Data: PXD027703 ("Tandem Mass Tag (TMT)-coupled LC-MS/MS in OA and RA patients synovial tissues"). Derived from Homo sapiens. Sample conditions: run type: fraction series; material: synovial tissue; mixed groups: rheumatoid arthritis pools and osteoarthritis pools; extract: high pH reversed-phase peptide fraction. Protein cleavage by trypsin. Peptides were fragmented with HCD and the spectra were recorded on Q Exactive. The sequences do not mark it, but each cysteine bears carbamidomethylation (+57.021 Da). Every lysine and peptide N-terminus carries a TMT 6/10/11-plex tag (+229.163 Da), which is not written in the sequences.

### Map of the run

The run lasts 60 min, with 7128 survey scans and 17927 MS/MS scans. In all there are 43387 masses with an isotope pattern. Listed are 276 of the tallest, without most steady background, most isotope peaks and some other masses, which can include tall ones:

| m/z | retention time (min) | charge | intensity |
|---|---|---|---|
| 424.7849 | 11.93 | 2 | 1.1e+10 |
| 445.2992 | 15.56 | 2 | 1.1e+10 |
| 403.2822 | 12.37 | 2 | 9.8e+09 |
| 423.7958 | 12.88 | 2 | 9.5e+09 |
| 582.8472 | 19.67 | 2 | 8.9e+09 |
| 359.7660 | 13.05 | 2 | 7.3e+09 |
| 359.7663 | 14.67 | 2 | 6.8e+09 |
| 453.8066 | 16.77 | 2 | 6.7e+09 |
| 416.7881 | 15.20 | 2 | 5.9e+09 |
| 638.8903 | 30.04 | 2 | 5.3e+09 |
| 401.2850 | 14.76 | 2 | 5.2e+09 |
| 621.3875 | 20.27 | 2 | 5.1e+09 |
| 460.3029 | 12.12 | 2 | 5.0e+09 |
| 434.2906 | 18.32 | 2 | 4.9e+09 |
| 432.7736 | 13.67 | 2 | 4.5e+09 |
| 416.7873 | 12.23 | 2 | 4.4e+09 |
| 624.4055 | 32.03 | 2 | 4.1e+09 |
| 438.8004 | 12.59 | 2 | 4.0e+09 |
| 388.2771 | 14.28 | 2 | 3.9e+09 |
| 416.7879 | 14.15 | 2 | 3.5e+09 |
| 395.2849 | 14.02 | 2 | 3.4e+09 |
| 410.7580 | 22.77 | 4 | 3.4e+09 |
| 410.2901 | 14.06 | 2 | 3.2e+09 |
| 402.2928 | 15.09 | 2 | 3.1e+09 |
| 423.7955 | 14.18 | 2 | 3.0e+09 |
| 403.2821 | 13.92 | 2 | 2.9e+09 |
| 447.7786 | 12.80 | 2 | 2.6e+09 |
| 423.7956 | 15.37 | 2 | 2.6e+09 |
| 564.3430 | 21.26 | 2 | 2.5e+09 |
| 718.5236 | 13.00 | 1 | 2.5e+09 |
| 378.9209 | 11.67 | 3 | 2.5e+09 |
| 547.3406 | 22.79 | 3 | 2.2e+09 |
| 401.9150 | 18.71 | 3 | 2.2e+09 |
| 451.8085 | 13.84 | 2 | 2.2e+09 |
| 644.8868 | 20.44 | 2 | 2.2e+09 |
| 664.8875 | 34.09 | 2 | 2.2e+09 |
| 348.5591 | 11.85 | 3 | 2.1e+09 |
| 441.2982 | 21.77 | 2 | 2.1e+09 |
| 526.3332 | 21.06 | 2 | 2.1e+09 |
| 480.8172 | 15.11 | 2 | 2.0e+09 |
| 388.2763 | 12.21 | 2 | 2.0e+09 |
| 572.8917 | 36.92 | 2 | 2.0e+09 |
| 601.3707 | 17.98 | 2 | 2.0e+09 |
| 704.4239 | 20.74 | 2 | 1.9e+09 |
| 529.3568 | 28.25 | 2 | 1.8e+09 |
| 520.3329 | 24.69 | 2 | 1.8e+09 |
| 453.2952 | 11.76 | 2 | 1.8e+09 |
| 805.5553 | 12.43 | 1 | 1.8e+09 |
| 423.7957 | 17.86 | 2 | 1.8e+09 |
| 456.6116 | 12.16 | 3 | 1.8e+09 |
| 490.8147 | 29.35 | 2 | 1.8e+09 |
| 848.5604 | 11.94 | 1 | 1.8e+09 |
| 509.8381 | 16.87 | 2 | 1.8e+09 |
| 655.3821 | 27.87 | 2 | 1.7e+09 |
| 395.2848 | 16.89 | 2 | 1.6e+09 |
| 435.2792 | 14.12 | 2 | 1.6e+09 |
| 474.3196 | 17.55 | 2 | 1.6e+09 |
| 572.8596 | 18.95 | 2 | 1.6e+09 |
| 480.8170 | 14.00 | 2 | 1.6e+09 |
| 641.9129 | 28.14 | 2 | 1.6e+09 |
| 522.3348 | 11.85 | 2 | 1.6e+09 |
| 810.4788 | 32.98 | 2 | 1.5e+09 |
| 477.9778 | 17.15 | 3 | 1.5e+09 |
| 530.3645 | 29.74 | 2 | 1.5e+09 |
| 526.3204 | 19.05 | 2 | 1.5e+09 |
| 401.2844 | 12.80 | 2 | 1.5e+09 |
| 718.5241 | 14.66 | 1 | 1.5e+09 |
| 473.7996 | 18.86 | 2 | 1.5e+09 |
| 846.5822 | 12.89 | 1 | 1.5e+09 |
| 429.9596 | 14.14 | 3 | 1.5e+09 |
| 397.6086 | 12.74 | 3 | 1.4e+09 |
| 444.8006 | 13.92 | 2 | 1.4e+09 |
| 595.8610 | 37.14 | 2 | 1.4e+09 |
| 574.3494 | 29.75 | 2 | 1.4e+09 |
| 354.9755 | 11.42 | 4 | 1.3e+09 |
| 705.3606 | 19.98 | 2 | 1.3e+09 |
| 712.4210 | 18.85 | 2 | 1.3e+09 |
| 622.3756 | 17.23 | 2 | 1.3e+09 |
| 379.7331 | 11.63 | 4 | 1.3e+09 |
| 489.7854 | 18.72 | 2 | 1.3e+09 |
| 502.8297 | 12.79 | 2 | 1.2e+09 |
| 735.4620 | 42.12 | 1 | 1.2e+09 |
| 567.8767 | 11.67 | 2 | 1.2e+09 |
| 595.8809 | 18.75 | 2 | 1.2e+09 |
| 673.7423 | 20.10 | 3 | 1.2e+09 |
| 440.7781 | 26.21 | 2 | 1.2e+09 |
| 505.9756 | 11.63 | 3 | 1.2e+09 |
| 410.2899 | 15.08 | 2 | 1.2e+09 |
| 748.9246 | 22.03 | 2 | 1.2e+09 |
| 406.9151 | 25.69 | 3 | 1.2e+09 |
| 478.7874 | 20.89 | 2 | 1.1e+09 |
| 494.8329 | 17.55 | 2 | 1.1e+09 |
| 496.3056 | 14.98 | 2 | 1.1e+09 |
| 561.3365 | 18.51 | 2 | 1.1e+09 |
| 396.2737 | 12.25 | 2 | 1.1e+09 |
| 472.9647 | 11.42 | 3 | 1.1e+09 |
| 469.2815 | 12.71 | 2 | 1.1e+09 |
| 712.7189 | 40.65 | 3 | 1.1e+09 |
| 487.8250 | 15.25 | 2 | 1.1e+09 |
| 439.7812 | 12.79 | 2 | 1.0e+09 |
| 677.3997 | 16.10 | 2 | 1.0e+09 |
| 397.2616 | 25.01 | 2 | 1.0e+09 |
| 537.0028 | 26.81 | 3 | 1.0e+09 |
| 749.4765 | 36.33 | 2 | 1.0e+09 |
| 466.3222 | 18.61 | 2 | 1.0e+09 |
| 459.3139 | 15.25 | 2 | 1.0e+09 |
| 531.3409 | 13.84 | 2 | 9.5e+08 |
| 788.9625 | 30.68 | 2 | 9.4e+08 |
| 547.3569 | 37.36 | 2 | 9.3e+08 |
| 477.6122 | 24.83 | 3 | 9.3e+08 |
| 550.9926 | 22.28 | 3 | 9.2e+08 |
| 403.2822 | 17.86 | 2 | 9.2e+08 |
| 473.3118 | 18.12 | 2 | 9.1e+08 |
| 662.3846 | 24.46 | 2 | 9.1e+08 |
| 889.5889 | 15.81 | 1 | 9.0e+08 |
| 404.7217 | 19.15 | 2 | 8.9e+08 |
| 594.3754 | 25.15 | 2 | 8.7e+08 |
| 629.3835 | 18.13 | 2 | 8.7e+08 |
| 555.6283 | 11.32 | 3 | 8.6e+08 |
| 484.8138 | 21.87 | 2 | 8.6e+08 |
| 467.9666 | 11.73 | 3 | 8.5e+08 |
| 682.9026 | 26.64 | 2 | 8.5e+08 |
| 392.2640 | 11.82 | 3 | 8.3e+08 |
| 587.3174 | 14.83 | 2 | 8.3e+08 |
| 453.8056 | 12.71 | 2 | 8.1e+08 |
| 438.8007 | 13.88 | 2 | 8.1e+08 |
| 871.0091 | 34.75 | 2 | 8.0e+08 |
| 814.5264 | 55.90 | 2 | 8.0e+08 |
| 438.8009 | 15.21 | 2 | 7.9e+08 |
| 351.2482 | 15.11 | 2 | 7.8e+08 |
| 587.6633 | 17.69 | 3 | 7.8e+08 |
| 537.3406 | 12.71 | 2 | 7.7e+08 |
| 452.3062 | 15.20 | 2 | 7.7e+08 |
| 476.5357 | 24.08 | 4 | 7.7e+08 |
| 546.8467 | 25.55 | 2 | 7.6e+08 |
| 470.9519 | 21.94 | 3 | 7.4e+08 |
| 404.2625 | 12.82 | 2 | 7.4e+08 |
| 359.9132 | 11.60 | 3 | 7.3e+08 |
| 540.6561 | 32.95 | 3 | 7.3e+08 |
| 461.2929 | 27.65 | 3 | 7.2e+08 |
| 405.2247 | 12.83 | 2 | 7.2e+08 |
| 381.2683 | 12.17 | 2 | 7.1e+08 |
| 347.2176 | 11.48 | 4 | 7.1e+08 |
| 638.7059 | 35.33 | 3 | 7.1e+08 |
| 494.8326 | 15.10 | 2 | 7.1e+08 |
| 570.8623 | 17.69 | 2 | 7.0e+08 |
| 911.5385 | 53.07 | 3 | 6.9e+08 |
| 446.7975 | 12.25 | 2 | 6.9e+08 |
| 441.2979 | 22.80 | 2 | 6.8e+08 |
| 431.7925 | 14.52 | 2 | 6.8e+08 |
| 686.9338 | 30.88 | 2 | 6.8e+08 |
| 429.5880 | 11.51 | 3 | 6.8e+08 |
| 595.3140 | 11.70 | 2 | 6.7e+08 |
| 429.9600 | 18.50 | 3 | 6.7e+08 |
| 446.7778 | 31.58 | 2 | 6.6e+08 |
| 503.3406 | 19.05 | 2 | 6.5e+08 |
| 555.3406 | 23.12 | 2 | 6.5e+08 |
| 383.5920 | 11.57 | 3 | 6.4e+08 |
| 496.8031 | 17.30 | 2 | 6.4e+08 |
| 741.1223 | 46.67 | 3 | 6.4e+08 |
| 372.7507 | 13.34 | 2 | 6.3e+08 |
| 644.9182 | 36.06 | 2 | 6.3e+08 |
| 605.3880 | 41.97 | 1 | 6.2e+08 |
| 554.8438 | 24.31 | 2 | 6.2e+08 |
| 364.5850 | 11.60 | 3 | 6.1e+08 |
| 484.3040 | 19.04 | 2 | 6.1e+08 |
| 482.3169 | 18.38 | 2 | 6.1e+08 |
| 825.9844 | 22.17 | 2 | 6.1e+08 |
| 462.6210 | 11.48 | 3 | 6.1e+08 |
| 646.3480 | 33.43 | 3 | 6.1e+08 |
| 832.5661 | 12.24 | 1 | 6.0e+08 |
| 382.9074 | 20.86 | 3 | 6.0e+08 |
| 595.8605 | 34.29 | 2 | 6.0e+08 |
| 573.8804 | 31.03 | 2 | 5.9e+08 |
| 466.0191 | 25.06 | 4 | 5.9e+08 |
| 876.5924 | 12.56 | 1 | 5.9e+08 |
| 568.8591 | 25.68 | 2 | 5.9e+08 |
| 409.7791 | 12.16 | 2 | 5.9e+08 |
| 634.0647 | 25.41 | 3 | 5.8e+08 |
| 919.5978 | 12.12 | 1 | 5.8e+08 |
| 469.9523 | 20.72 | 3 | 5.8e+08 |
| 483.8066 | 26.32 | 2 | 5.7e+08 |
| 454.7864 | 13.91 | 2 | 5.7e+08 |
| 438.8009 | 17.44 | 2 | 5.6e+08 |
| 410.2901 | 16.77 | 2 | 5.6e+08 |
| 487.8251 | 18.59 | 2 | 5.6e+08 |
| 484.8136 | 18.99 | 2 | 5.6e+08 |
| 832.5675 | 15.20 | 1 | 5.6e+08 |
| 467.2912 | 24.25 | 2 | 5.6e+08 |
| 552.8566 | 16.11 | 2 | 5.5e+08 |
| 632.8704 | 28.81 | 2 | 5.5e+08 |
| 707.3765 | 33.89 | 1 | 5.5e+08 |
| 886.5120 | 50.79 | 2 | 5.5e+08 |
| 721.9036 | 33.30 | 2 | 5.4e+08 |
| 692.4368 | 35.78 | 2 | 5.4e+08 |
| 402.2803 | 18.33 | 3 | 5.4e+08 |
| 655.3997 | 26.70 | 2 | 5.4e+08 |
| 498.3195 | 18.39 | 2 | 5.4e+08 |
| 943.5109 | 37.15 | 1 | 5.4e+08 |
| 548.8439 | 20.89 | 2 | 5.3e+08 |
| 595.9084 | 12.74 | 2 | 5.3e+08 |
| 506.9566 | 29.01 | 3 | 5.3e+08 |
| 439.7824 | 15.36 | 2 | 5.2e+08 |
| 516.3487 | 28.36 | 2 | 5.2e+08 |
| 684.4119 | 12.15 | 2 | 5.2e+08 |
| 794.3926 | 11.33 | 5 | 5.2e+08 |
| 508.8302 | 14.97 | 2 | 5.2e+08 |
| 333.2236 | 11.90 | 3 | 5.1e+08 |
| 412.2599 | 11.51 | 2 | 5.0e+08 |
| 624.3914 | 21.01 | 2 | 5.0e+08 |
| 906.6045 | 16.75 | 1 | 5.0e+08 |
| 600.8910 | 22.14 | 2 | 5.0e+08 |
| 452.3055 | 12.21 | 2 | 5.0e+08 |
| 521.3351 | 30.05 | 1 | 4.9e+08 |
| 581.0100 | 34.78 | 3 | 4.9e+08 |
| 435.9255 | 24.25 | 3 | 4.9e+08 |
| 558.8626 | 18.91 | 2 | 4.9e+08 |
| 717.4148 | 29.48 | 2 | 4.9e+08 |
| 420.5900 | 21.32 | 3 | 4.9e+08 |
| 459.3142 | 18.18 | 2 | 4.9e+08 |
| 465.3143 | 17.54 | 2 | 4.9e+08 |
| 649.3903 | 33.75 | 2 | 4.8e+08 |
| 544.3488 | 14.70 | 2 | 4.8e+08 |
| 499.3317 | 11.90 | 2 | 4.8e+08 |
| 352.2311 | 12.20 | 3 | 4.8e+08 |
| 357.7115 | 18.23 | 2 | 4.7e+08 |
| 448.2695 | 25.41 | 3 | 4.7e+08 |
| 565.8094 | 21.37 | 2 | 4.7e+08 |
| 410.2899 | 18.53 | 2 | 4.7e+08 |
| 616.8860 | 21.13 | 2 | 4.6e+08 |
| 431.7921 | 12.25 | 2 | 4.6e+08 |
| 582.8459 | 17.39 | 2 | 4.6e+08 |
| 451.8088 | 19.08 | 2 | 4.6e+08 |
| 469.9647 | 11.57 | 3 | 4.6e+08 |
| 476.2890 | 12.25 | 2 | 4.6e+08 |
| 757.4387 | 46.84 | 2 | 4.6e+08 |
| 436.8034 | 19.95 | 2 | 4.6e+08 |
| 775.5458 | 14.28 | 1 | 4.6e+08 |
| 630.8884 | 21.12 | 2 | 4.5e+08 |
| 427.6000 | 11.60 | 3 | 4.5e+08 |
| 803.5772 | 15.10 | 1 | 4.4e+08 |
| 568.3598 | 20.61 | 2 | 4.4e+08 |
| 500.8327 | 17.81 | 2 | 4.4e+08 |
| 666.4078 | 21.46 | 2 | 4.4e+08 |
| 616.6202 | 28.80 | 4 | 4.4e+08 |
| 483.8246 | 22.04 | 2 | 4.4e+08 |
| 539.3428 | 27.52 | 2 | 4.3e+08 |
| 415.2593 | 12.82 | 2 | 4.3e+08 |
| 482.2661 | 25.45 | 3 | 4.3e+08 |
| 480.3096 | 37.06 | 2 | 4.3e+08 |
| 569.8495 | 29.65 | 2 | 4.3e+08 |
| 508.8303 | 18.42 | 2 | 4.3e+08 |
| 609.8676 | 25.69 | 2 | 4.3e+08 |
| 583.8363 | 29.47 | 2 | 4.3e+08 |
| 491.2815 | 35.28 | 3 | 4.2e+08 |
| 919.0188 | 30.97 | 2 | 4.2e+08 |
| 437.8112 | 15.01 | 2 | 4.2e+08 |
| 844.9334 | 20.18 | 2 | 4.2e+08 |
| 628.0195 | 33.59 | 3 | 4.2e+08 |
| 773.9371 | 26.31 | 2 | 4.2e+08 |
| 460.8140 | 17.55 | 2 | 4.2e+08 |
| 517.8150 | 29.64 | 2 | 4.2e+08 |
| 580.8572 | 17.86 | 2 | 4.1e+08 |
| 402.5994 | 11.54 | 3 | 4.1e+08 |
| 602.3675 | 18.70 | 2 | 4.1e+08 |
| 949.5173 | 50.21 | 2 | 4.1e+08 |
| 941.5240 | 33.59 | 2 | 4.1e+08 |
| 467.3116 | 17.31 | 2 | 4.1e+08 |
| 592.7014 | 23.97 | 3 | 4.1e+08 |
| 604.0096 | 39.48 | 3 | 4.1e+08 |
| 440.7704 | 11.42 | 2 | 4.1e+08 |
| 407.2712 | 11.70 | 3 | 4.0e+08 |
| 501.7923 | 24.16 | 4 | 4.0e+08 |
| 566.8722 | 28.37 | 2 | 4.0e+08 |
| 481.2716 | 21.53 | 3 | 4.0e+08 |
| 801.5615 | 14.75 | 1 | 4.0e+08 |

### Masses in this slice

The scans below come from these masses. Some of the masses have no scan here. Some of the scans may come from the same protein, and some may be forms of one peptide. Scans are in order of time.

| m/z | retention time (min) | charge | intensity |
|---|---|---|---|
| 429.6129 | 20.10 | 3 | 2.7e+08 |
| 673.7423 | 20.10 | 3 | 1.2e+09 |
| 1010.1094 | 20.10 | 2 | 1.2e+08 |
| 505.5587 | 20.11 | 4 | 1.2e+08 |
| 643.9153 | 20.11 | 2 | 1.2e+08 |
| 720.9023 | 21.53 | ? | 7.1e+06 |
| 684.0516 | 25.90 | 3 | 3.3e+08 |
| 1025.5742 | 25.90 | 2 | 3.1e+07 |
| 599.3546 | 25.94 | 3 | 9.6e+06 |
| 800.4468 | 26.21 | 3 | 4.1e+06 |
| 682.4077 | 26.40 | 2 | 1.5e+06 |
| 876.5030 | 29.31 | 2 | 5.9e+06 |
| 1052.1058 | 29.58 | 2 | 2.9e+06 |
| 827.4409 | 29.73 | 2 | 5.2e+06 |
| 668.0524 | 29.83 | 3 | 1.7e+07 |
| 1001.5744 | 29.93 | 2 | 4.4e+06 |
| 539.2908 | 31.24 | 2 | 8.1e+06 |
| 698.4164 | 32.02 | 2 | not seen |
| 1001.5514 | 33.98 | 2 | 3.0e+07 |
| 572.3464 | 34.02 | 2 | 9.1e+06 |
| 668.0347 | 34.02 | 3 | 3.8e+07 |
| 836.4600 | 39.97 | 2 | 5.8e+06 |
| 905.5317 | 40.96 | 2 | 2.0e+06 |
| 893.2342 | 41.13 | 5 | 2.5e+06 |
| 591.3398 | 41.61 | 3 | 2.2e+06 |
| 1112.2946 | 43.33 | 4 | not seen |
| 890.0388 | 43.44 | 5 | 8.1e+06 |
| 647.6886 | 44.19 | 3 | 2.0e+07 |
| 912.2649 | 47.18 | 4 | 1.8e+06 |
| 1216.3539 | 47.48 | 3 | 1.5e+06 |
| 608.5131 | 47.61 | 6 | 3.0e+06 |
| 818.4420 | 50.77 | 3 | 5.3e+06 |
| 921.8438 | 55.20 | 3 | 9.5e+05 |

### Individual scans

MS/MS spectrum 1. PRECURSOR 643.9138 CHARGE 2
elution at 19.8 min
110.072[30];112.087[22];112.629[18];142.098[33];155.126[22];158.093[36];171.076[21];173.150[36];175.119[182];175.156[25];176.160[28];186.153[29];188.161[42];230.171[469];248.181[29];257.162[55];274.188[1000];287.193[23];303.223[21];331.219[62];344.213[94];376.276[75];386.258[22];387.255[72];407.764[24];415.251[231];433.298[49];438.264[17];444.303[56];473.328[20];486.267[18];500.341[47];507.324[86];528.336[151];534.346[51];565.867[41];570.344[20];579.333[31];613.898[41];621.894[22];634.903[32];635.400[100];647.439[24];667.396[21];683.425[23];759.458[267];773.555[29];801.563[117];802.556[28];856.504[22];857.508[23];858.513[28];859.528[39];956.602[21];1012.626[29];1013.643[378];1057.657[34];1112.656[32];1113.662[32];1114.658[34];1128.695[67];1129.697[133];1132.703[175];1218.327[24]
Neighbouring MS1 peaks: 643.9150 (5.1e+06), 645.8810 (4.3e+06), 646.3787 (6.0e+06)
Rank 1: TIKPDVR, strong, 95%
Fragment matches:
immonium R-NH3 112.09
y1-NH3 158.09
y1 175.12
intact tag 230.17
y2-NH3 257.16
y2 274.19
a1 303.22
b1 331.22
b2 444.30
y4 486.27
b5^2 507.32
internal KPD 570.34
parent-H2O^2 634.90
parent-NH3^2 635.40
b3 801.56
b5 1013.64

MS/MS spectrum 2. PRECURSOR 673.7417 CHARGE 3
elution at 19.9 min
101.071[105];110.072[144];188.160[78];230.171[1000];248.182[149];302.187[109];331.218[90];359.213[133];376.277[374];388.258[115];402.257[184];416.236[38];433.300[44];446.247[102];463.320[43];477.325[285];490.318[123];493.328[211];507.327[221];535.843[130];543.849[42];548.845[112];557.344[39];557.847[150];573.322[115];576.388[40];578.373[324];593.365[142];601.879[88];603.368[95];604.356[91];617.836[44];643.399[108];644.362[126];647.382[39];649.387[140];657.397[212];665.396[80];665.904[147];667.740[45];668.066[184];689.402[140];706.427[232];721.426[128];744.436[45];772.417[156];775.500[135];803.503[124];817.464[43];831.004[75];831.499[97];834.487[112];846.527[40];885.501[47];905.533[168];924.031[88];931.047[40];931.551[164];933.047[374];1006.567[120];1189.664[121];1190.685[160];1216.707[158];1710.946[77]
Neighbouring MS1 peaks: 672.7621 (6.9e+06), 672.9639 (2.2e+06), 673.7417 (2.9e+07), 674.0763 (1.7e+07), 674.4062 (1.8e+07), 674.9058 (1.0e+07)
Rank 1: ESKPLTAQQTTK, very strong, 99%
Fragment matches:
immonium Q 101.07
intact tag 230.17
a1 331.22
b1 359.21
y1 376.28
b3^2 402.26
b2 446.25
y2 477.33
b5^2 507.33
b6-H2O^2 548.85
b6^2 557.85
y3 578.37
b7^2 593.37
b8^2 657.40
parent-H2O^3 667.74
parent-NH3^3 668.07
y4-NH3 689.40
y4 706.43
b9^2 721.43
a3 775.50
b3 803.50
y5-NH3 817.46
y11^2 831.00
y11^2 M+1 831.50
y5 834.49
y6 905.53
y7 1006.57
y9 1216.71
Looks chimeric with: GNTAAQLSK, 2+, precursor 674.41. Ions: b4 573.32, y3 576.39, b5 644.36, b6 772.42, y6 846.53, b7 885.50

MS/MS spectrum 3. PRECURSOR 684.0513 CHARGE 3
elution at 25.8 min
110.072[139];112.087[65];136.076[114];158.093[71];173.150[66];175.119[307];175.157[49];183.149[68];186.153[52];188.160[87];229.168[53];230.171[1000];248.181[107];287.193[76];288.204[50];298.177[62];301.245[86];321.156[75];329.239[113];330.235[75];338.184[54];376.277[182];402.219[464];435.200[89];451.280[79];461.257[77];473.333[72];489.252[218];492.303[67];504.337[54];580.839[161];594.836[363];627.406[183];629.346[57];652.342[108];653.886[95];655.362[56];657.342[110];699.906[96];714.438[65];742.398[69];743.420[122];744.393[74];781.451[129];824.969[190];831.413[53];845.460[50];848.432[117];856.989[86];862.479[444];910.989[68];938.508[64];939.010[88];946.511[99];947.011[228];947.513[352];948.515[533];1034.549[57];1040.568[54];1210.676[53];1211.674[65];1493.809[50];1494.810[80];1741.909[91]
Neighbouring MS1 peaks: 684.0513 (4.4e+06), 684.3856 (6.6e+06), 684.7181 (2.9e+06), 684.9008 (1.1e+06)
Rank 1: GDSPASSKPISINYR, very strong, 99%
Fragment matches:
immonium R-NH3 112.09
immonium Y 136.08
y1-NH3 158.09
y1 175.12
intact tag 230.17
b1 287.19
internal PIS 298.18
y2-NH3 321.16
y2 338.18
b2 402.22
y3-NH3 435.20
a3 461.26
b3 489.25
b8^2 594.84
a5 629.35
y5 652.34
y9^2 653.89
b5 657.34
b10^2 699.91
b11^2 743.42
y12^2 781.45
y13^2 824.97
b7 831.41
y7-NH3 845.46
b13^2 856.99
y7 862.48
b14^2 938.51
b14^2 M+1 939.01

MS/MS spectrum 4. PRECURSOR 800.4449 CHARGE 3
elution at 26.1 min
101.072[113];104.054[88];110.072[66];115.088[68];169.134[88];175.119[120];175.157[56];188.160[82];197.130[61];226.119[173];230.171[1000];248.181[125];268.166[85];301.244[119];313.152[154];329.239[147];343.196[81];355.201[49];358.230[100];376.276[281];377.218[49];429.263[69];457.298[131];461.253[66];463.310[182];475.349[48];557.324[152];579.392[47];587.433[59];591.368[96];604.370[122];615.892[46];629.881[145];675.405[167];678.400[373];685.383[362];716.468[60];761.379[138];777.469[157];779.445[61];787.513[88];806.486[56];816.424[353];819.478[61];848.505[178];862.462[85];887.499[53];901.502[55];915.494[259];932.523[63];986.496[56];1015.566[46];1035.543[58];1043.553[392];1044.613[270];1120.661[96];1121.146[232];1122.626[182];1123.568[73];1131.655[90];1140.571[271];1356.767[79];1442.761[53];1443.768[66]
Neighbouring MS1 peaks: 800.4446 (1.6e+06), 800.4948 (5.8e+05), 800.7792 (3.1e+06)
Rank 1: QAQQMVQPQSPVAVSQSK, very strong, 99%
Fragment matches:
immonium Q 101.07
immonium M 104.05
internal PV-CO 169.13
internal PV 197.13
internal QP 226.12
intact tag 230.17
internal PVA 268.17
internal PQS 313.15
internal SPVA 355.20
b1 358.23
y1 376.28
b2 429.26
y2 463.31
b3 557.32
y3 591.37
y4 678.40
b4 685.38
y5 777.47
b5 816.42
y6 848.51
a6 887.50
b6 915.49
b7 1043.55
b8-NH3 1123.57
y9 1131.66
y11 1356.77

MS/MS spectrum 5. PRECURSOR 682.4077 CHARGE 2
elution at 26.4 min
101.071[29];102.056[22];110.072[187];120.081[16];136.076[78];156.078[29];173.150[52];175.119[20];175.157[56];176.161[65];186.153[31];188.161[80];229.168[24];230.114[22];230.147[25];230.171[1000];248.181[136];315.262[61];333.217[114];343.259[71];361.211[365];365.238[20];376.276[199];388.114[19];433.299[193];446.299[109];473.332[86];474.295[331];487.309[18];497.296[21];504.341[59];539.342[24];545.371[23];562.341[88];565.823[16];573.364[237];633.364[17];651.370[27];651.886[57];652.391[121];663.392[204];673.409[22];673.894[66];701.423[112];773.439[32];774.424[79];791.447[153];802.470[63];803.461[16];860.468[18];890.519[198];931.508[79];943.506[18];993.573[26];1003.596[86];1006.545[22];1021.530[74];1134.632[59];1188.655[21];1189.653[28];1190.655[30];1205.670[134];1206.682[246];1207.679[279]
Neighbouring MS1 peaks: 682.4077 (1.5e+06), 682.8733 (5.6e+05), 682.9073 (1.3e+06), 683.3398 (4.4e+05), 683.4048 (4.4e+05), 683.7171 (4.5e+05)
Rank 1: MLVQTEGK, very strong, 99%
Fragment matches:
immonium Q 101.07
immonium E 102.06
internal QT 230.11
intact tag 230.17
a1 333.22
b1 361.21
y1 376.28
y2 433.30
a2 446.30
b2 474.30
a3 545.37
y3 562.34
b3 573.36
y4 663.39
parent-NH3^2 673.89
b4 701.42
y5-H2O 773.44
y5-NH3 774.42
y5 791.45
b5 802.47
y6 890.52
b6 931.51
y7 1003.60

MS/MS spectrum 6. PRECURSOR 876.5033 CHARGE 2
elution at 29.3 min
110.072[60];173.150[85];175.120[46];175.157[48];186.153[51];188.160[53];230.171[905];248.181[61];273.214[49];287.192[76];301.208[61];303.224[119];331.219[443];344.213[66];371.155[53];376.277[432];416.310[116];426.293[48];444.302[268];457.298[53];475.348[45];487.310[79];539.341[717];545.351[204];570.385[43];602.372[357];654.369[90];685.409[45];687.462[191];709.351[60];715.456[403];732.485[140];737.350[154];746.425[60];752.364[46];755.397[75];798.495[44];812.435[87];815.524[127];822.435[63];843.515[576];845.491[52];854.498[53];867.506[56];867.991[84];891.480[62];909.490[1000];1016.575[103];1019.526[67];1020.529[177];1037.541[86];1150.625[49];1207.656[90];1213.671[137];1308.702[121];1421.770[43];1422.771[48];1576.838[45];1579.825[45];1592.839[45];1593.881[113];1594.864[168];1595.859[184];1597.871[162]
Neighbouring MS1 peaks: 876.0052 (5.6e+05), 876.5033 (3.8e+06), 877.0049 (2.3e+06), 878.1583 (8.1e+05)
Rank 1: TITGLQPGTDYK, very strong, 99%
Fragment matches:
intact tag 230.17
a1 303.22
b1 331.22
internal PGTD 371.16
y1 376.28
a2 416.31
b2-H2O 426.29
b2 444.30
y2 539.34
b3 545.35
b4 602.37
y3 654.37
a5 687.46
b5 715.46
y5 812.44
a6 815.52
b6 843.52
parent-H2O^2 867.51
parent-NH3^2 867.99
y6-H2O 891.48
y6 909.49
y7-NH3 1020.53
y7 1037.54
y8 1150.63
y9 1207.66
b10 1213.67
y10 1308.70

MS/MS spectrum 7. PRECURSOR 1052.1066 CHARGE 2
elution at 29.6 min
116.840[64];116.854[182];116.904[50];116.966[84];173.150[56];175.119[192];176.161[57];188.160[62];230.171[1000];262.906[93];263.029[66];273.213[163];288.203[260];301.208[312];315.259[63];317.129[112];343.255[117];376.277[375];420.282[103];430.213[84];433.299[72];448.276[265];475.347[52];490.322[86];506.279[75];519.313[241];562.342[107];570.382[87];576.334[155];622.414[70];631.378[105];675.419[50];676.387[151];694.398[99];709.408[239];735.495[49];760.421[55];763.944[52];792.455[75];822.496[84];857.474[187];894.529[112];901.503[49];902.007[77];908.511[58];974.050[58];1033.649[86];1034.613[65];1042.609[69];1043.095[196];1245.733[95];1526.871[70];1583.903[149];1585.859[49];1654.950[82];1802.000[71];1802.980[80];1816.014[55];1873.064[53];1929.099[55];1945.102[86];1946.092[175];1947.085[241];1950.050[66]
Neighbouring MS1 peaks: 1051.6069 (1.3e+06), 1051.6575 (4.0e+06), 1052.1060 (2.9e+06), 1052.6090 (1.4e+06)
Rank 1: AFAGPSQKPETIELR picked at isotope +1, very strong, 99%
Fragment matches:
y1 175.12
intact tag 230.17
a1 273.21
y2 288.20
b1 301.21
a2 420.28
b2 448.28
b3 519.31
b4 576.33
y5 631.38
b6 760.42
y11^2 763.94
y12^2 792.46
y7 857.47
y14^2 901.50
y14^2 M+1 902.01
parent-H2O^2 1042.61
parent-NH3^2 1043.10
b8 1245.73
y11 1526.87
y12 1583.90
y13 1654.95
y14 1802.00

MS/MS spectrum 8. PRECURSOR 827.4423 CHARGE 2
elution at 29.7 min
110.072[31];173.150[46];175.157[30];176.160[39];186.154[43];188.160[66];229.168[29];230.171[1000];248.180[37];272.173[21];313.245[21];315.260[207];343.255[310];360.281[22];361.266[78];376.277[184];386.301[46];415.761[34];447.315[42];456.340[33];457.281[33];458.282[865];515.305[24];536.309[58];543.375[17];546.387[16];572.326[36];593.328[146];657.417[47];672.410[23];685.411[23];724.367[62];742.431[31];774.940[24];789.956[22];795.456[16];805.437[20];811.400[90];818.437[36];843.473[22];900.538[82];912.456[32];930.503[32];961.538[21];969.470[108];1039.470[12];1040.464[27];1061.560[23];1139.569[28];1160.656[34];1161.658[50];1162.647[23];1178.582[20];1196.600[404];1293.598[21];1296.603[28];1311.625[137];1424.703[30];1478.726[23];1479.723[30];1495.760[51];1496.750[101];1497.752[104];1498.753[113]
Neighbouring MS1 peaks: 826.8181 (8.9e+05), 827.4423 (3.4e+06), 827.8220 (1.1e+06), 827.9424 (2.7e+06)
Rank 1: LN(deam)GGLGTSMGCK, very strong, 99%
Fragment matches:
intact tag 230.17
a1 315.26
b1 343.26
y1 376.28
b2 458.28
b3 515.31
y2 536.31
b4 572.33
y3 593.33
a5 657.42
b5 685.41
y4 724.37
b6 742.43
y5 811.40
parent-H2O^2 818.44
b7 843.47
y6 912.46
b8 930.50
y7 969.47
b9 1061.56
y9 1139.57
y10-H2O 1178.58
y10 1196.60
y11 1311.63

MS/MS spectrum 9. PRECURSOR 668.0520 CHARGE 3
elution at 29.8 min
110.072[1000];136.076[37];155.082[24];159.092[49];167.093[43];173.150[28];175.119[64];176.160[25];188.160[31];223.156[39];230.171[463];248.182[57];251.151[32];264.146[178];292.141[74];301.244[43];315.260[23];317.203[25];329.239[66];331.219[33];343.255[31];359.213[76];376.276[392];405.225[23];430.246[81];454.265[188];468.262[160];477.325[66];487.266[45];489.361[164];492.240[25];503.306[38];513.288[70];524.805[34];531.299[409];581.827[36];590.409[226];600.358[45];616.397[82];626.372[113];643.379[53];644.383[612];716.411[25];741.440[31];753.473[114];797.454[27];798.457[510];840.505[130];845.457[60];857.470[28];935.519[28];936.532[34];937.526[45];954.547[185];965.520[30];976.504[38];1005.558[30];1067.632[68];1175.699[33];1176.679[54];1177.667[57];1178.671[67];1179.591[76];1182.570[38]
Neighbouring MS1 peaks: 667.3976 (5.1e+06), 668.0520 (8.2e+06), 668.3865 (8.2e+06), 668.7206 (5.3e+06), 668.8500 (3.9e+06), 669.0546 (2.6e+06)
Rank 1: EATIPGHLNSYTIK, very strong, 99%
Fragment matches:
immonium H 110.07
immonium Y 136.08
internal PG 155.08
internal HL-CO 223.16
intact tag 230.17
internal HL 251.15
internal PGH 292.14
a1 331.22
b1 359.21
y1 376.28
internal IPGH 405.23
b7^2 468.26
y2 489.36
a3 503.31
b3-H2O 513.29
b8^2 524.81
b3 531.30
b9^2 581.83
y3 590.41
b4-H2O 626.37
b4 644.38
b5 741.44
y4 753.47
b6 798.46
y5 840.51
b7 935.52
y6-H2O 936.53
y6-NH3 937.53
y6 954.55
y7 1067.63

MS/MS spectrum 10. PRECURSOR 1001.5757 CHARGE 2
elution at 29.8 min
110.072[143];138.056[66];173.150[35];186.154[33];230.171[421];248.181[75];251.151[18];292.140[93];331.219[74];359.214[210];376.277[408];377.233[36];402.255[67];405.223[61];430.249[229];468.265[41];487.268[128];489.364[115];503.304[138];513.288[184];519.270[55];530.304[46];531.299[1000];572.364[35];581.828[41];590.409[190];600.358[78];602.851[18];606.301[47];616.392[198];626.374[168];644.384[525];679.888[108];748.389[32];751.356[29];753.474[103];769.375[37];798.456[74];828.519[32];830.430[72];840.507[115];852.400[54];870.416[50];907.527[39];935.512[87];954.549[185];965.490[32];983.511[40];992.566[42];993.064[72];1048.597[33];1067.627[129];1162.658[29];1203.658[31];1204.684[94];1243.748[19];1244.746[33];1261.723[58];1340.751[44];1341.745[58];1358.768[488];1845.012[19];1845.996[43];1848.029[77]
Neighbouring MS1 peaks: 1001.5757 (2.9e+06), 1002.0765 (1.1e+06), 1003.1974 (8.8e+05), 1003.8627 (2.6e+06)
Same neutral mass as scan 9, at another charge and at about the same time. Recurring here: that scan's b9^2, y1, y2, y3, y4, y5, y6 and y7.
Rank 1: EATIPGHLNSYTIK, very strong, 99%
Fragment matches:
immonium H 110.07
intact tag 230.17
internal HL 251.15
internal PGH 292.14
a1 331.22
b1 359.21
y1 376.28
a2 402.26
internal IPGH 405.22
b2 430.25
b7^2 468.27
y2 489.36
a3 503.30
b3-H2O 513.29
internal PGHLN 519.27
b3 531.30
b9^2 581.83
y3 590.41
y8^2 602.85
internal PGHLNS 606.30
a4 616.39
b4-H2O 626.37
b4 644.38
y10^2 679.89
b12-H2O^2 748.39
y4 753.47
b6 798.46
y5 840.51
a7 907.53
b7 935.51
y6 954.55
parent-H2O^2 992.57
parent-NH3^2 993.06
b8 1048.60
y7 1067.63
b9 1162.66
y8 1204.68
y9 1261.72
y10-H2O 1340.75
y10-NH3 1341.75
y10 1358.77

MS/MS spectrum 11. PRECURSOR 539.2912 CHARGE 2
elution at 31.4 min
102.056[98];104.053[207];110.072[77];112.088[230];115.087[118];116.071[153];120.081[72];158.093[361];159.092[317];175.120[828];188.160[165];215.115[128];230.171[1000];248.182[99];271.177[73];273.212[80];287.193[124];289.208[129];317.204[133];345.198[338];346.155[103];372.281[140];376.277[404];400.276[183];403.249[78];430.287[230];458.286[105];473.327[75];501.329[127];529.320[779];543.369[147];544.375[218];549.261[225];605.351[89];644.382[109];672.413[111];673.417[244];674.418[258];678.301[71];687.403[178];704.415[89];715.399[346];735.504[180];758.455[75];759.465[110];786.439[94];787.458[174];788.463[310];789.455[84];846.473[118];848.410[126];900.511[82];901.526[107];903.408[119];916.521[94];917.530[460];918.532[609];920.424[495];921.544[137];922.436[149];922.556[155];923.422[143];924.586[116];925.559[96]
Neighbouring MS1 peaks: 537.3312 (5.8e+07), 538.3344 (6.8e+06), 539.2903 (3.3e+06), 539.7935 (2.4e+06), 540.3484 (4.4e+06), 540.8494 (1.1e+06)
Rank 1: GLEWMGR, very strong, 98%
Fragment matches:
immonium E 102.06
immonium M 104.05
immonium R-NH3 112.09
y1-NH3 158.09
immonium W 159.09
y1 175.12
y2-NH3 215.12
intact tag 230.17
b1 287.19
y3-NH3 346.16
a2 372.28
b2 400.28
a3 501.33
b3 529.32
y4 549.26
y5 678.30
a4 687.40
b4 715.40

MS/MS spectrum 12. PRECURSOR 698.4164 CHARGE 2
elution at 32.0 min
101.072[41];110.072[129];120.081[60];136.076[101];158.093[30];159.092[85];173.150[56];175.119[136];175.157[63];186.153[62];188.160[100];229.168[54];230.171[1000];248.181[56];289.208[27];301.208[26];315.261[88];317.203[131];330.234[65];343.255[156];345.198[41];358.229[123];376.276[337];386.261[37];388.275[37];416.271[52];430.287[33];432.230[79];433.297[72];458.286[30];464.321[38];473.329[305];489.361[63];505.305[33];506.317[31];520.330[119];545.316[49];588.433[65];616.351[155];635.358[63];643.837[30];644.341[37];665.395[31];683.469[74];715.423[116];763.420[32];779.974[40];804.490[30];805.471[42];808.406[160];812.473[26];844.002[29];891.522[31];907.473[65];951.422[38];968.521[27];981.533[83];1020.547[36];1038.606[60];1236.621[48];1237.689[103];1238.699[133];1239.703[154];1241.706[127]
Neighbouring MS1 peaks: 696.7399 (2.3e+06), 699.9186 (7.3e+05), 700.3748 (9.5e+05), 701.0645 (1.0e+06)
Rank 1: QFSTDVLK, very strong, 99%
Fragment matches:
immonium Q 101.07
immonium F 120.08
intact tag 230.17
a1 330.23
b1 358.23
y1 376.28
y2 489.36
b2 505.31
y3 588.43
b5 808.41
b6 907.47
b7 1020.55
y7 1038.61

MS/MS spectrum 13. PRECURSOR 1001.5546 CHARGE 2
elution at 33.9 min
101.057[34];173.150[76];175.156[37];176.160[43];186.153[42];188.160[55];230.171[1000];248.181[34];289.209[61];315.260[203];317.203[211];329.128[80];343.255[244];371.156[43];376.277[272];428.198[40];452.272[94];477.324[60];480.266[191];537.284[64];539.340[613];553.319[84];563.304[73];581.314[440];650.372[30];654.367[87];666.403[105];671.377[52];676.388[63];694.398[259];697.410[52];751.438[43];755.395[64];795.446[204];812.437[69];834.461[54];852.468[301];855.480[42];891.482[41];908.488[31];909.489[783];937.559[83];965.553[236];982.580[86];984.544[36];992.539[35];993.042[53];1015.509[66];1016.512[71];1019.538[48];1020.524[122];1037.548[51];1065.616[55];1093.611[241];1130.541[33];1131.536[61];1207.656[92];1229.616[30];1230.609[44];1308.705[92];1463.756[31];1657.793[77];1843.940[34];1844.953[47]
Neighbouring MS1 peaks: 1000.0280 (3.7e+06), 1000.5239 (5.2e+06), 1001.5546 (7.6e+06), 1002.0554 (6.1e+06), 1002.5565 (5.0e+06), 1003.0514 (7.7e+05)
Relative to scan 6, this peptide measures about 250.10 Da heavier. The peaks in common include that scan's y1, y2, y3, y5, y6, y7, y9 and y10. Shifted by that mass: that scan's b1 to 581.31 (b3 here), b2 to 694.40 (b4 here), b3 to 795.45 (b5 here), b4 to 852.47 (b6 here), b5 to 965.55 (b7 here).
Rank 1: SYTITGLQPGTDYK, very strong, 99%
Fragment matches:
intact tag 230.17
a1 289.21
b1 317.20
internal PGTD 371.16
y1 376.28
a2 452.27
b2 480.27
y2 539.34
a3 553.32
b3-H2O 563.30
b3 581.31
y3 654.37
a4 666.40
b4-H2O 676.39
b4 694.40
b5 795.45
y5 812.44
b6-H2O 834.46
b6 852.47
y6-H2O 891.48
y6 909.49
a7 937.56
b7 965.55
parent-H2O^2 992.54
parent-NH3^2 993.04
y7-H2O 1019.54
y7-NH3 1020.52
y7 1037.55
a8 1065.62
b8 1093.61
y9 1207.66
y10 1308.71
b12 1463.76
Looks chimeric with: LPACVVDCGTGYTK, 2+, precursor 1000.03. Ions: y2 477.32, b4 671.38, y4 697.41, y6 855.48, b7 984.54, y7 1015.51, y8 1130.54

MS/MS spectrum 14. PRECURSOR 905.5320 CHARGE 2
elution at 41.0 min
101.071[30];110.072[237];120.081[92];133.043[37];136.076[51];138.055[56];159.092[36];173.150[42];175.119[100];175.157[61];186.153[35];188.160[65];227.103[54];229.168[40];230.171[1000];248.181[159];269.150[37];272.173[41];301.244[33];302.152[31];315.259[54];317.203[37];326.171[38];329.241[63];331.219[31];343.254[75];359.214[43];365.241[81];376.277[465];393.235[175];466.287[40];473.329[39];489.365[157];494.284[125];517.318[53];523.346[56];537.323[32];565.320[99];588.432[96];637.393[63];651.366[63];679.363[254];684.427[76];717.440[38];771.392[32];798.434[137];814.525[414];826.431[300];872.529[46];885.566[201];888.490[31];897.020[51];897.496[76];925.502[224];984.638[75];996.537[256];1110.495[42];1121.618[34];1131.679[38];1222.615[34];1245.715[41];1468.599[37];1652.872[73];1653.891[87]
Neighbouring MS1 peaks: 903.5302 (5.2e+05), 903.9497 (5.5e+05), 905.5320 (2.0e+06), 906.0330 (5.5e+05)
Rank 1: YTANFVAPEVLK, very strong, 99%
Fragment matches:
immonium F 120.08
immonium Y 136.08
internal PE 227.10
intact tag 230.17
internal PEV 326.17
a1 365.24
y1 376.28
b1 393.24
a2 466.29
y2 489.37
b2 494.28
a3 537.32
b3 565.32
y3 588.43
a4 651.37
b4 679.36
a5 798.43
y5 814.53
b5 826.43
y6 885.57
parent-NH3^2 897.02
b6 925.50
y7 984.64
b7 996.54

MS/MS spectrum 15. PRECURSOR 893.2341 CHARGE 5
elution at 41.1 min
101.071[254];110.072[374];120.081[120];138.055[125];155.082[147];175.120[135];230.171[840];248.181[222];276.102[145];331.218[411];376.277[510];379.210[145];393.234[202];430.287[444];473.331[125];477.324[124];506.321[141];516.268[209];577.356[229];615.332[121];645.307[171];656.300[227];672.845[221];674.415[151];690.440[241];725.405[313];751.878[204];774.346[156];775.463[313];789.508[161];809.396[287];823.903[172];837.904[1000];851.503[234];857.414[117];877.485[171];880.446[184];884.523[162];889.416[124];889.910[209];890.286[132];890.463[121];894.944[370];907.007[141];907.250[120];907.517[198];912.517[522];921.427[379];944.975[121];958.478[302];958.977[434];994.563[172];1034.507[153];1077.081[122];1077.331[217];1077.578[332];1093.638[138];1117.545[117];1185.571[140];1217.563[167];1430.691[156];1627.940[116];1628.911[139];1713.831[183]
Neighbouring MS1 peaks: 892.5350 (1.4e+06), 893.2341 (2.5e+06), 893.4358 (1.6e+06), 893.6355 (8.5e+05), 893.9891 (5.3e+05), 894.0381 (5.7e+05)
Rank 1: TPFVTHPGYDTGN(deam)GIQLPGTSGQQPSVGQQM(ox)IFEEHGFR picked at isotope +1, strong, 90%
Fragment matches:
immonium Q 101.07
immonium H 110.07
immonium F 120.08
y1 175.12
intact tag 230.17
b1 331.22
y3 379.21
y4 516.27
b9^2 615.33
y5 645.31
b10^2 672.85
b4 674.42
b12^2 751.88
y6 774.35
b5 775.46
b13^2 809.40
b14^2 837.90
a6 884.52
y15^2 889.42
y15^2 M+1 889.91
b6 912.52
y7 921.43
b16^2 958.48
b16^2 M+1 958.98
y8 1034.51
y9-CH4SO 1117.55
y12-CH4SO 1430.69
y15-CH4SO 1713.83

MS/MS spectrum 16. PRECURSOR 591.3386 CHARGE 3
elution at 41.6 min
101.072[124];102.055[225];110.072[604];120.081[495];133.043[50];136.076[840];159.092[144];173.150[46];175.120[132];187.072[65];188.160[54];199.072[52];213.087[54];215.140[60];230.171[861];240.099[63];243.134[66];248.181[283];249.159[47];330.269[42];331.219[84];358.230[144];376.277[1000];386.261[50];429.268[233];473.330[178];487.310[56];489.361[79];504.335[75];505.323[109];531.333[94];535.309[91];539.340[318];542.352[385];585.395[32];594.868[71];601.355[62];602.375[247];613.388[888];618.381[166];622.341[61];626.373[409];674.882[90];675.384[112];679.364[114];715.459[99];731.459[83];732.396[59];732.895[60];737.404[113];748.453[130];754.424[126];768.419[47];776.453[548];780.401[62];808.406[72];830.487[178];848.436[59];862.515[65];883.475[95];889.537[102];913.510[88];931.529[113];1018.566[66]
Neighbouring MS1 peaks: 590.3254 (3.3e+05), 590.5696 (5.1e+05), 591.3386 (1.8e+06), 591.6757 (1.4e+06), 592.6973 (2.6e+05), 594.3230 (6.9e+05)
Rank 1: QALAYLEQSYK, very strong, 99%
Fragment matches:
immonium Q 101.07
immonium E 102.06
immonium Y 136.08
internal LE-CO 215.14
intact tag 230.17
internal LE 243.13
b1 358.23
y1 376.28
b2 429.27
y2 539.34
b3 542.35
a4 585.40
b4 613.39
y3 626.37
y4-NH3 737.40
a5 748.45
y4 754.42
b5 776.45
y5 883.48
b6 889.54

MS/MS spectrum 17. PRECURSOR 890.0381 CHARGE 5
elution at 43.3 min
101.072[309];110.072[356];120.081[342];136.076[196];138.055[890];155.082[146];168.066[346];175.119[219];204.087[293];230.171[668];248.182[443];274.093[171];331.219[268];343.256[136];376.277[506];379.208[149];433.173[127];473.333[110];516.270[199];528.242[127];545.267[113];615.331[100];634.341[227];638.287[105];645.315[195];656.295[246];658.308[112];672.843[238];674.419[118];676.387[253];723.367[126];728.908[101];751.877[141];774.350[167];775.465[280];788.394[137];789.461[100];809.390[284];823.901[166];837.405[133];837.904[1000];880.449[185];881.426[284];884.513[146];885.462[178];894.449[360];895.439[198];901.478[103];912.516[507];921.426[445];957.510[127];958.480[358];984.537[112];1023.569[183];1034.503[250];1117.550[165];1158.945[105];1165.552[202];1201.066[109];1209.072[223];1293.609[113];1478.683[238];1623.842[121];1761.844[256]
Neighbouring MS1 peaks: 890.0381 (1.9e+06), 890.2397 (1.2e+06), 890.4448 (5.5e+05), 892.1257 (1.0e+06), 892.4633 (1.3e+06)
Rank 1: TPFVTHPGYDTGN(deam)GIQLPGTSGQQPSVGQQMIFEEHGFR picked at isotope +1, strong, 90%
Fragment matches:
immonium Q 101.07
immonium H 110.07
immonium F 120.08
immonium Y 136.08
internal PG 155.08
y1 175.12
intact tag 230.17
b1 331.22
y3 379.21
internal PGYD 433.17
y4 516.27
internal PGTSGQ 528.24
b9^2 615.33
y5 645.32
b10^2 672.84
b4 674.42
b11^2 723.37
b12^2 751.88
y6 774.35
b5 775.47
b13^2 809.39
y14-H2O^2 823.90
b14^2 837.90
y15^2 881.43
b15^2 894.45
b6 912.52
y7 921.43
b16^2 958.48
y8 1034.50
y9 1165.55
y22^2 1209.07
y10 1293.61
y12 1478.68
y15 1761.84

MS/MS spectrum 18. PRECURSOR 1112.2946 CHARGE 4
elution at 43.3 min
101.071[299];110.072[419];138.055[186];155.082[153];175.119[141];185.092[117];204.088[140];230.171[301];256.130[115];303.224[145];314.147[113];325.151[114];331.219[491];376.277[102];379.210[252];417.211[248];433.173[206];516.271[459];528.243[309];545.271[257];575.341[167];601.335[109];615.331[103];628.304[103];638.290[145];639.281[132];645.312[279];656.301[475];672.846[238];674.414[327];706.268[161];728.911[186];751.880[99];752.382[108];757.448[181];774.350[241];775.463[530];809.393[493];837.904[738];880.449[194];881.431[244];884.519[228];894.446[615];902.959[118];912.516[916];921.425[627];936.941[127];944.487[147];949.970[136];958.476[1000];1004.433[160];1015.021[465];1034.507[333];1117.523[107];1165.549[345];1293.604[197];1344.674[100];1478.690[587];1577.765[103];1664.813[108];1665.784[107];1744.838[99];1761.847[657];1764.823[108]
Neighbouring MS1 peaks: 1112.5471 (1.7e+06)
Rank 1: TPFVTHPGYDTGN(deam)GIQLPGTSGQQPSVGQQMIFEEHGFR picked at isotope +1, strong, 90%
Fragment matches:
immonium Q 101.07
immonium H 110.07
internal PG 155.08
y1 175.12
internal PS 185.09
intact tag 230.17
internal PGT 256.13
a1 303.22
internal GQQ 314.15
b1 331.22
y3 379.21
internal PGYD 433.17
y4 516.27
internal PGTSGQ 528.24
b3 575.34
b9^2 615.33
y5 645.31
b10^2 672.85
b4 674.41
b12^2 751.88
b12^2 M+1 752.38
b5-H2O 757.45
y6 774.35
b5 775.46
b13^2 809.39
b14^2 837.90
y15^2 881.43
a6 884.52
b15^2 894.45
b6 912.52
y7 921.43
y16-NH3^2 936.94
b16-NH3^2 949.97
b16^2 958.48
b17^2 1015.02
y8 1034.51
y9 1165.55
y10 1293.60
b10 1344.67
y12 1478.69
y13 1577.77
y15 1761.85

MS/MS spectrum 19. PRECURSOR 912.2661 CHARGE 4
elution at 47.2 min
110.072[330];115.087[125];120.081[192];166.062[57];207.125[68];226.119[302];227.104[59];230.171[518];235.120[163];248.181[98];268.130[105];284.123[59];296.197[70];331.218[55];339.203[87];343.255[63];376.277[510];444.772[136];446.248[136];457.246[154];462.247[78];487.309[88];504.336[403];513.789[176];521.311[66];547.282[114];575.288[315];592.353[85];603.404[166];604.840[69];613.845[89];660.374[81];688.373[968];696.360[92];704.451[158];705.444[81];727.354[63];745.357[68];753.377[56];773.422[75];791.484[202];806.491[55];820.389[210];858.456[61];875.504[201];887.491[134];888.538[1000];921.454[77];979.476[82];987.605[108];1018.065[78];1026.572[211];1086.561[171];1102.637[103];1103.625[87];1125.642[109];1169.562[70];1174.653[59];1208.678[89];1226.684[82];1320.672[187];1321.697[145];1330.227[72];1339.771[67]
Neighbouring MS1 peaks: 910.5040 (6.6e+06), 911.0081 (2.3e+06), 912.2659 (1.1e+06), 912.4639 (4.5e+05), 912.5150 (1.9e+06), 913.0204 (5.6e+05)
Rank 1: TDELPQLVTLPHPNLHGPEILDVPSTVQK, very strong, 99%
Fragment matches:
immonium H 110.07
internal PH-CO 207.13
internal PQ 226.12
internal PE 227.10
intact tag 230.17
internal PH 235.12
internal GPE 284.12
b1 331.22
internal LPQ 339.20
y1 376.28
y6^2 444.77
b2 446.25
internal HPNL 462.25
y2-NH3 487.31
y2 504.34
b3 575.29
y3 603.40
a4 660.37
b4 688.37
internal PHPNLH 696.36
y4 704.45
b19^3 773.42
y5 791.48
y6 888.54
y7 987.61
b16^2 1018.07
b7 1026.57
y8 1102.64
b8 1125.64
b9-H2O 1208.68
b9 1226.68
b22-NH3^2 1321.70
b22^2 1330.23
b10 1339.77

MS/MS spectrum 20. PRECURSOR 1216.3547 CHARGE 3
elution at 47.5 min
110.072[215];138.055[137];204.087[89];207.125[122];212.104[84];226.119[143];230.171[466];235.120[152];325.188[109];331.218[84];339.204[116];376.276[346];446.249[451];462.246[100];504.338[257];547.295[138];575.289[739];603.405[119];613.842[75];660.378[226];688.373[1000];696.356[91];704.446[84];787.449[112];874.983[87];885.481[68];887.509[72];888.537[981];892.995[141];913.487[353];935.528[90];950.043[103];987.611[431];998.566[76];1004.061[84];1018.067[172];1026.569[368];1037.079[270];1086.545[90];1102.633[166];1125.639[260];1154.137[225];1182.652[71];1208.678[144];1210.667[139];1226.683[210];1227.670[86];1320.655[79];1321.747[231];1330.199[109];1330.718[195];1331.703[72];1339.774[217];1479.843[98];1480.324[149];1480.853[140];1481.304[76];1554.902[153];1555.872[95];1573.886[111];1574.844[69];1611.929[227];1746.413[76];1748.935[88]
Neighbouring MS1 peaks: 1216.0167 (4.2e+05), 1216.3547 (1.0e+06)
Rank 1: TDELPQLVTLPHPNLHGPEILDVPSTVQK picked at isotope +1, very strong, 99%
Fragment matches:
immonium H 110.07
internal PH-CO 207.13
internal PN 212.10
internal PQ 226.12
intact tag 230.17
internal PH 235.12
internal PNL 325.19
b1 331.22
internal LPQ 339.20
y1 376.28
b2 446.25
internal HPNL 462.25
y2 504.34
a3 547.30
b3 575.29
y3 603.41
a4 660.38
b4 688.37
internal PHPNLH 696.36
y4 704.45
b12^2 787.45
y14^2 874.98
y6 888.54
b14^2 893.00
b6 913.49
y7 987.61
b16^2 1018.07
b7 1026.57
y17^2 1037.08
y8 1102.63
b8 1125.64
y19^2 1154.14
b9-H2O 1208.68
y20^2 1210.67
b9 1226.68
b10-H2O 1321.75
b10 1339.77
y25^2 1479.84
y12 1554.90
b12-H2O 1555.87
b12 1573.89
y13 1611.93

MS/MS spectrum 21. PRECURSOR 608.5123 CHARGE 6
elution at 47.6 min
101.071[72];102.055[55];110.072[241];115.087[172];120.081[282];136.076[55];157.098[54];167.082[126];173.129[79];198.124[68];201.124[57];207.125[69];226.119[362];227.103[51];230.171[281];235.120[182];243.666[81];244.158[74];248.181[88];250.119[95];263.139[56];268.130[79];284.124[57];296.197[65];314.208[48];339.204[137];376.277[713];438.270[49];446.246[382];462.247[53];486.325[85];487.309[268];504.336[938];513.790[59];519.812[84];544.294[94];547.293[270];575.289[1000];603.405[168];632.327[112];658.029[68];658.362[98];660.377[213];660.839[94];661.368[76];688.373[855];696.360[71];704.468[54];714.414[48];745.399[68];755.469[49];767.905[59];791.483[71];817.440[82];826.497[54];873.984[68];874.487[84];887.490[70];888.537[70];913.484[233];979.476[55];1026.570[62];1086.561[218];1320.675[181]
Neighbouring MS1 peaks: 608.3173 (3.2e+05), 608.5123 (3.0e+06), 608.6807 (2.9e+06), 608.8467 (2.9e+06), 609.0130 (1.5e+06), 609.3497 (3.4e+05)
Same neutral mass as scan 19, at another charge and at about the same time. The peaks in common include scan 19's b3, b4, b7, y1, y2, y3, y5 and y6.
Rank 1: TDELPQLVTLPHPNLHGPEILDVPSTVQK, strong, 90%
Fragment matches:
immonium Q 101.07
immonium E 102.06
immonium H 110.07
internal VT-CO 173.13
internal PQ-CO 198.12
internal VT 201.12
internal PH-CO 207.13
internal PQ 226.12
internal PE 227.10
intact tag 230.17
internal PH 235.12
y2-NH3^2 244.16
internal GPE 284.12
internal LVT-H2O 296.20
internal LVT 314.21
internal LPQ 339.20
y1 376.28
internal PQLV 438.27
b2 446.25
internal HPNL 462.25
y2-H2O 486.33
y2-NH3 487.31
y2 504.34
a3 547.29
b3 575.29
y3 603.41
a4 660.38
b4 688.37
internal PHPNLH 696.36
y5 791.48
y6 888.54
b6 913.48
b7 1026.57

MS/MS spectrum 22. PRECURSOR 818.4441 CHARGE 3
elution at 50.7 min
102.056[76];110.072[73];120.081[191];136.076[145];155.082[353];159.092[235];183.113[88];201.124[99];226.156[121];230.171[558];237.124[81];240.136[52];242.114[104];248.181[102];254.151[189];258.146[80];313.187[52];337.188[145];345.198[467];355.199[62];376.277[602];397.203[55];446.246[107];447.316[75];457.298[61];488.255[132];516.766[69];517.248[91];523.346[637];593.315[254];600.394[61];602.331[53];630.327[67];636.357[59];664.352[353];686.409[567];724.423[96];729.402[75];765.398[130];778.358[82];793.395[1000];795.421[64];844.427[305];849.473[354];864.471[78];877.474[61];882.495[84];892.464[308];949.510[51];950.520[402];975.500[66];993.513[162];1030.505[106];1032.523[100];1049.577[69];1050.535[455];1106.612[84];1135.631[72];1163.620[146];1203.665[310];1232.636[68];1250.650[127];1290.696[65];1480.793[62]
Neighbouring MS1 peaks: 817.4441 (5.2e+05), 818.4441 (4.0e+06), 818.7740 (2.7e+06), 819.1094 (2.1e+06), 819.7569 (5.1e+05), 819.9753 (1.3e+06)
Rank 1: N(deam)TFAEVTGLSPGVTYYFK, very strong, 99%
Fragment matches:
immonium E 102.06
immonium F 120.08
immonium Y 136.08
internal PG 155.08
internal VT-H2O 183.11
internal VT 201.12
intact tag 230.17
internal VTG-H2O 240.14
internal SPG 242.11
internal PGV 254.15
internal VTG 258.15
b1 345.20
internal GLSP 355.20
y1 376.28
b2 446.25
y2 523.35
b3 593.32
y8^2 602.33
a4 636.36
b4 664.35
y3 686.41
a5 765.40
b5 793.40
y4 849.47
a6 864.47
b6 892.46
y5 950.52
b7-H2O 975.50
b7 993.51
b8-H2O 1032.52
b8 1050.54
y7 1106.61
b9 1163.62
y8 1203.67
b10-H2O 1232.64
b10 1250.65
y9 1290.70

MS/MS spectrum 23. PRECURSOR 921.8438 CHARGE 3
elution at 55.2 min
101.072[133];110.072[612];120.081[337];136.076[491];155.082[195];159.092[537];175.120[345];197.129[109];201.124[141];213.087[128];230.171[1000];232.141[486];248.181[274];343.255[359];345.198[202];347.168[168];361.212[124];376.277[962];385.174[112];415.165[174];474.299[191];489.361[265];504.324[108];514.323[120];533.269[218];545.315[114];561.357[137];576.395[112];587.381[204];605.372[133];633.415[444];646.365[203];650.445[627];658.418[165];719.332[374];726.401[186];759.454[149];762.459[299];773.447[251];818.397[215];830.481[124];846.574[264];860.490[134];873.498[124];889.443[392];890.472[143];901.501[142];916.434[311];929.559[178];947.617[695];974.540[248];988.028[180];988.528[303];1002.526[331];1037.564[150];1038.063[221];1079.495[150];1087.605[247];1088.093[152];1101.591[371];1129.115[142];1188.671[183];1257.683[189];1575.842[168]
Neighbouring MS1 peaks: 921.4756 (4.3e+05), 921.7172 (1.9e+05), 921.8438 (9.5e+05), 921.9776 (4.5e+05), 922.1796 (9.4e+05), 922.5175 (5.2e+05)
Rank 1: LPPLPVTP(ox)GMEGAGVVIAVGEGVSDR picked at isotope +1, moderate, 70%; alternatively LPPLPVTPGM(ox)EGAGVVIAVGEGVSDR picked at isotope +1, very weak, 20%
The site of the modification is ambiguous.
Fragment matches for the first candidate:
y1 175.12
intact tag 230.17
b1 343.26
y5 533.27
internal PPLPVT 605.37
b4 650.45
y7 719.33
y8 818.40
b6 846.57
y9 889.44
b7 947.62
y10 1002.53
y11 1101.59
y13 1257.68

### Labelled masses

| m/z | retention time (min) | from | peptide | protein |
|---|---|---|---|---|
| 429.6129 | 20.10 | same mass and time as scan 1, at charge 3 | TIKPDVR | FN1 |
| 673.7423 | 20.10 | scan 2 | ESKPLTAQQTTK | FN1 |
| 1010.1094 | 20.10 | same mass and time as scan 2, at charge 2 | ESKPLTAQQTTK | FN1 |
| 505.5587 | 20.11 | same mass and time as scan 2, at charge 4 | ESKPLTAQQTTK | FN1 |
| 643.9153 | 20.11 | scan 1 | TIKPDVR | FN1 |
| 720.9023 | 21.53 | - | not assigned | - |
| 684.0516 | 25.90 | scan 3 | GDSPASSKPISINYR | FN1 |
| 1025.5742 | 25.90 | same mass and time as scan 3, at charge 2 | GDSPASSKPISINYR | FN1 |
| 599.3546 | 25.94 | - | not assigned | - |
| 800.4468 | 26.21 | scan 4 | QAQQMVQPQSPVAVSQSK | FN1 |
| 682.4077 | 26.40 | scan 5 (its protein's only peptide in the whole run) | MLVQTEGK | ASMTL (rests on one peptide) |
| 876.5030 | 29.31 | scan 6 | TITGLQPGTDYK | FN1 |
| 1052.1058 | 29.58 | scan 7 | AFAGPSQKPETIELR picked at isotope +1 | THBS4 |
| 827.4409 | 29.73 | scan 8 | LN(deam)GGLGTSMGCK | UGP2 |
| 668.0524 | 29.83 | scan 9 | EATIPGHLNSYTIK | FN1 |
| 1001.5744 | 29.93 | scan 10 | EATIPGHLNSYTIK | FN1 |
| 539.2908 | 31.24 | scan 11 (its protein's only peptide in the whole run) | GLEWMGR | IGHV5-10-1 (rests on one peptide) |
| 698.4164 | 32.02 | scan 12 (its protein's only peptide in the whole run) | QFSTDVLK | IFIT3 (rests on one peptide) |
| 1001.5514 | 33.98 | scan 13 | SYTITGLQPGTDYK | FN1 |
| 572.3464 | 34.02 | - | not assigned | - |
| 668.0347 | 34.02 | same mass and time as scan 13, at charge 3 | SYTITGLQPGTDYK | FN1 |
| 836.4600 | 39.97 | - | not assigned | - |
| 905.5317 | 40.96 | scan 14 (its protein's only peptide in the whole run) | YTANFVAPEVLK | RPS6KA3 (or a close relative) (rests on one peptide) |
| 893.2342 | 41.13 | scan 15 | TPFVTHPGYDTGN(deam)GIQLPGTSGQQPSVGQQM(ox)IFEEHGFR picked at isotope +1 | FN1 |
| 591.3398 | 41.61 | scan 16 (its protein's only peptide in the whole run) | QALAYLEQSYK | NUP93 (rests on one peptide) |
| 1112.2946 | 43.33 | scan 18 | TPFVTHPGYDTGN(deam)GIQLPGTSGQQPSVGQQMIFEEHGFR picked at isotope +1 | FN1 |
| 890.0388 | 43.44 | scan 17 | TPFVTHPGYDTGN(deam)GIQLPGTSGQQPSVGQQMIFEEHGFR picked at isotope +1 | FN1 |
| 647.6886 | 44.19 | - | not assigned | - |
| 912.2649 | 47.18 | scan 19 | TDELPQLVTLPHPNLHGPEILDVPSTVQK | FN1 |
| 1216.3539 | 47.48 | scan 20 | TDELPQLVTLPHPNLHGPEILDVPSTVQK picked at isotope +1 | FN1 |
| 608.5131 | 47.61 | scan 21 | TDELPQLVTLPHPNLHGPEILDVPSTVQK | FN1 |
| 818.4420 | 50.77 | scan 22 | N(deam)TFAEVTGLSPGVTYYFK | FN1 |
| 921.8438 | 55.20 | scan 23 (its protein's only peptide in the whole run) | LPPLPVTP(ox)GMEGAGVVIAVGEGVSDR picked at isotope +1 (site uncertain) | VAT1 (rests on one peptide) |

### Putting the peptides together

- Scans 1, 2, 3, 4, 6, 9, 10, 13, 15, 17, 18, 19, 20, 21 and 22: 10 peptides of Fibronectin (FN1, P02751). These scans cover residues 32-49, 656-669, 959-976, 985-996, 1616-1630, 1951-1971 and 2082-2149 of its 2477 residues.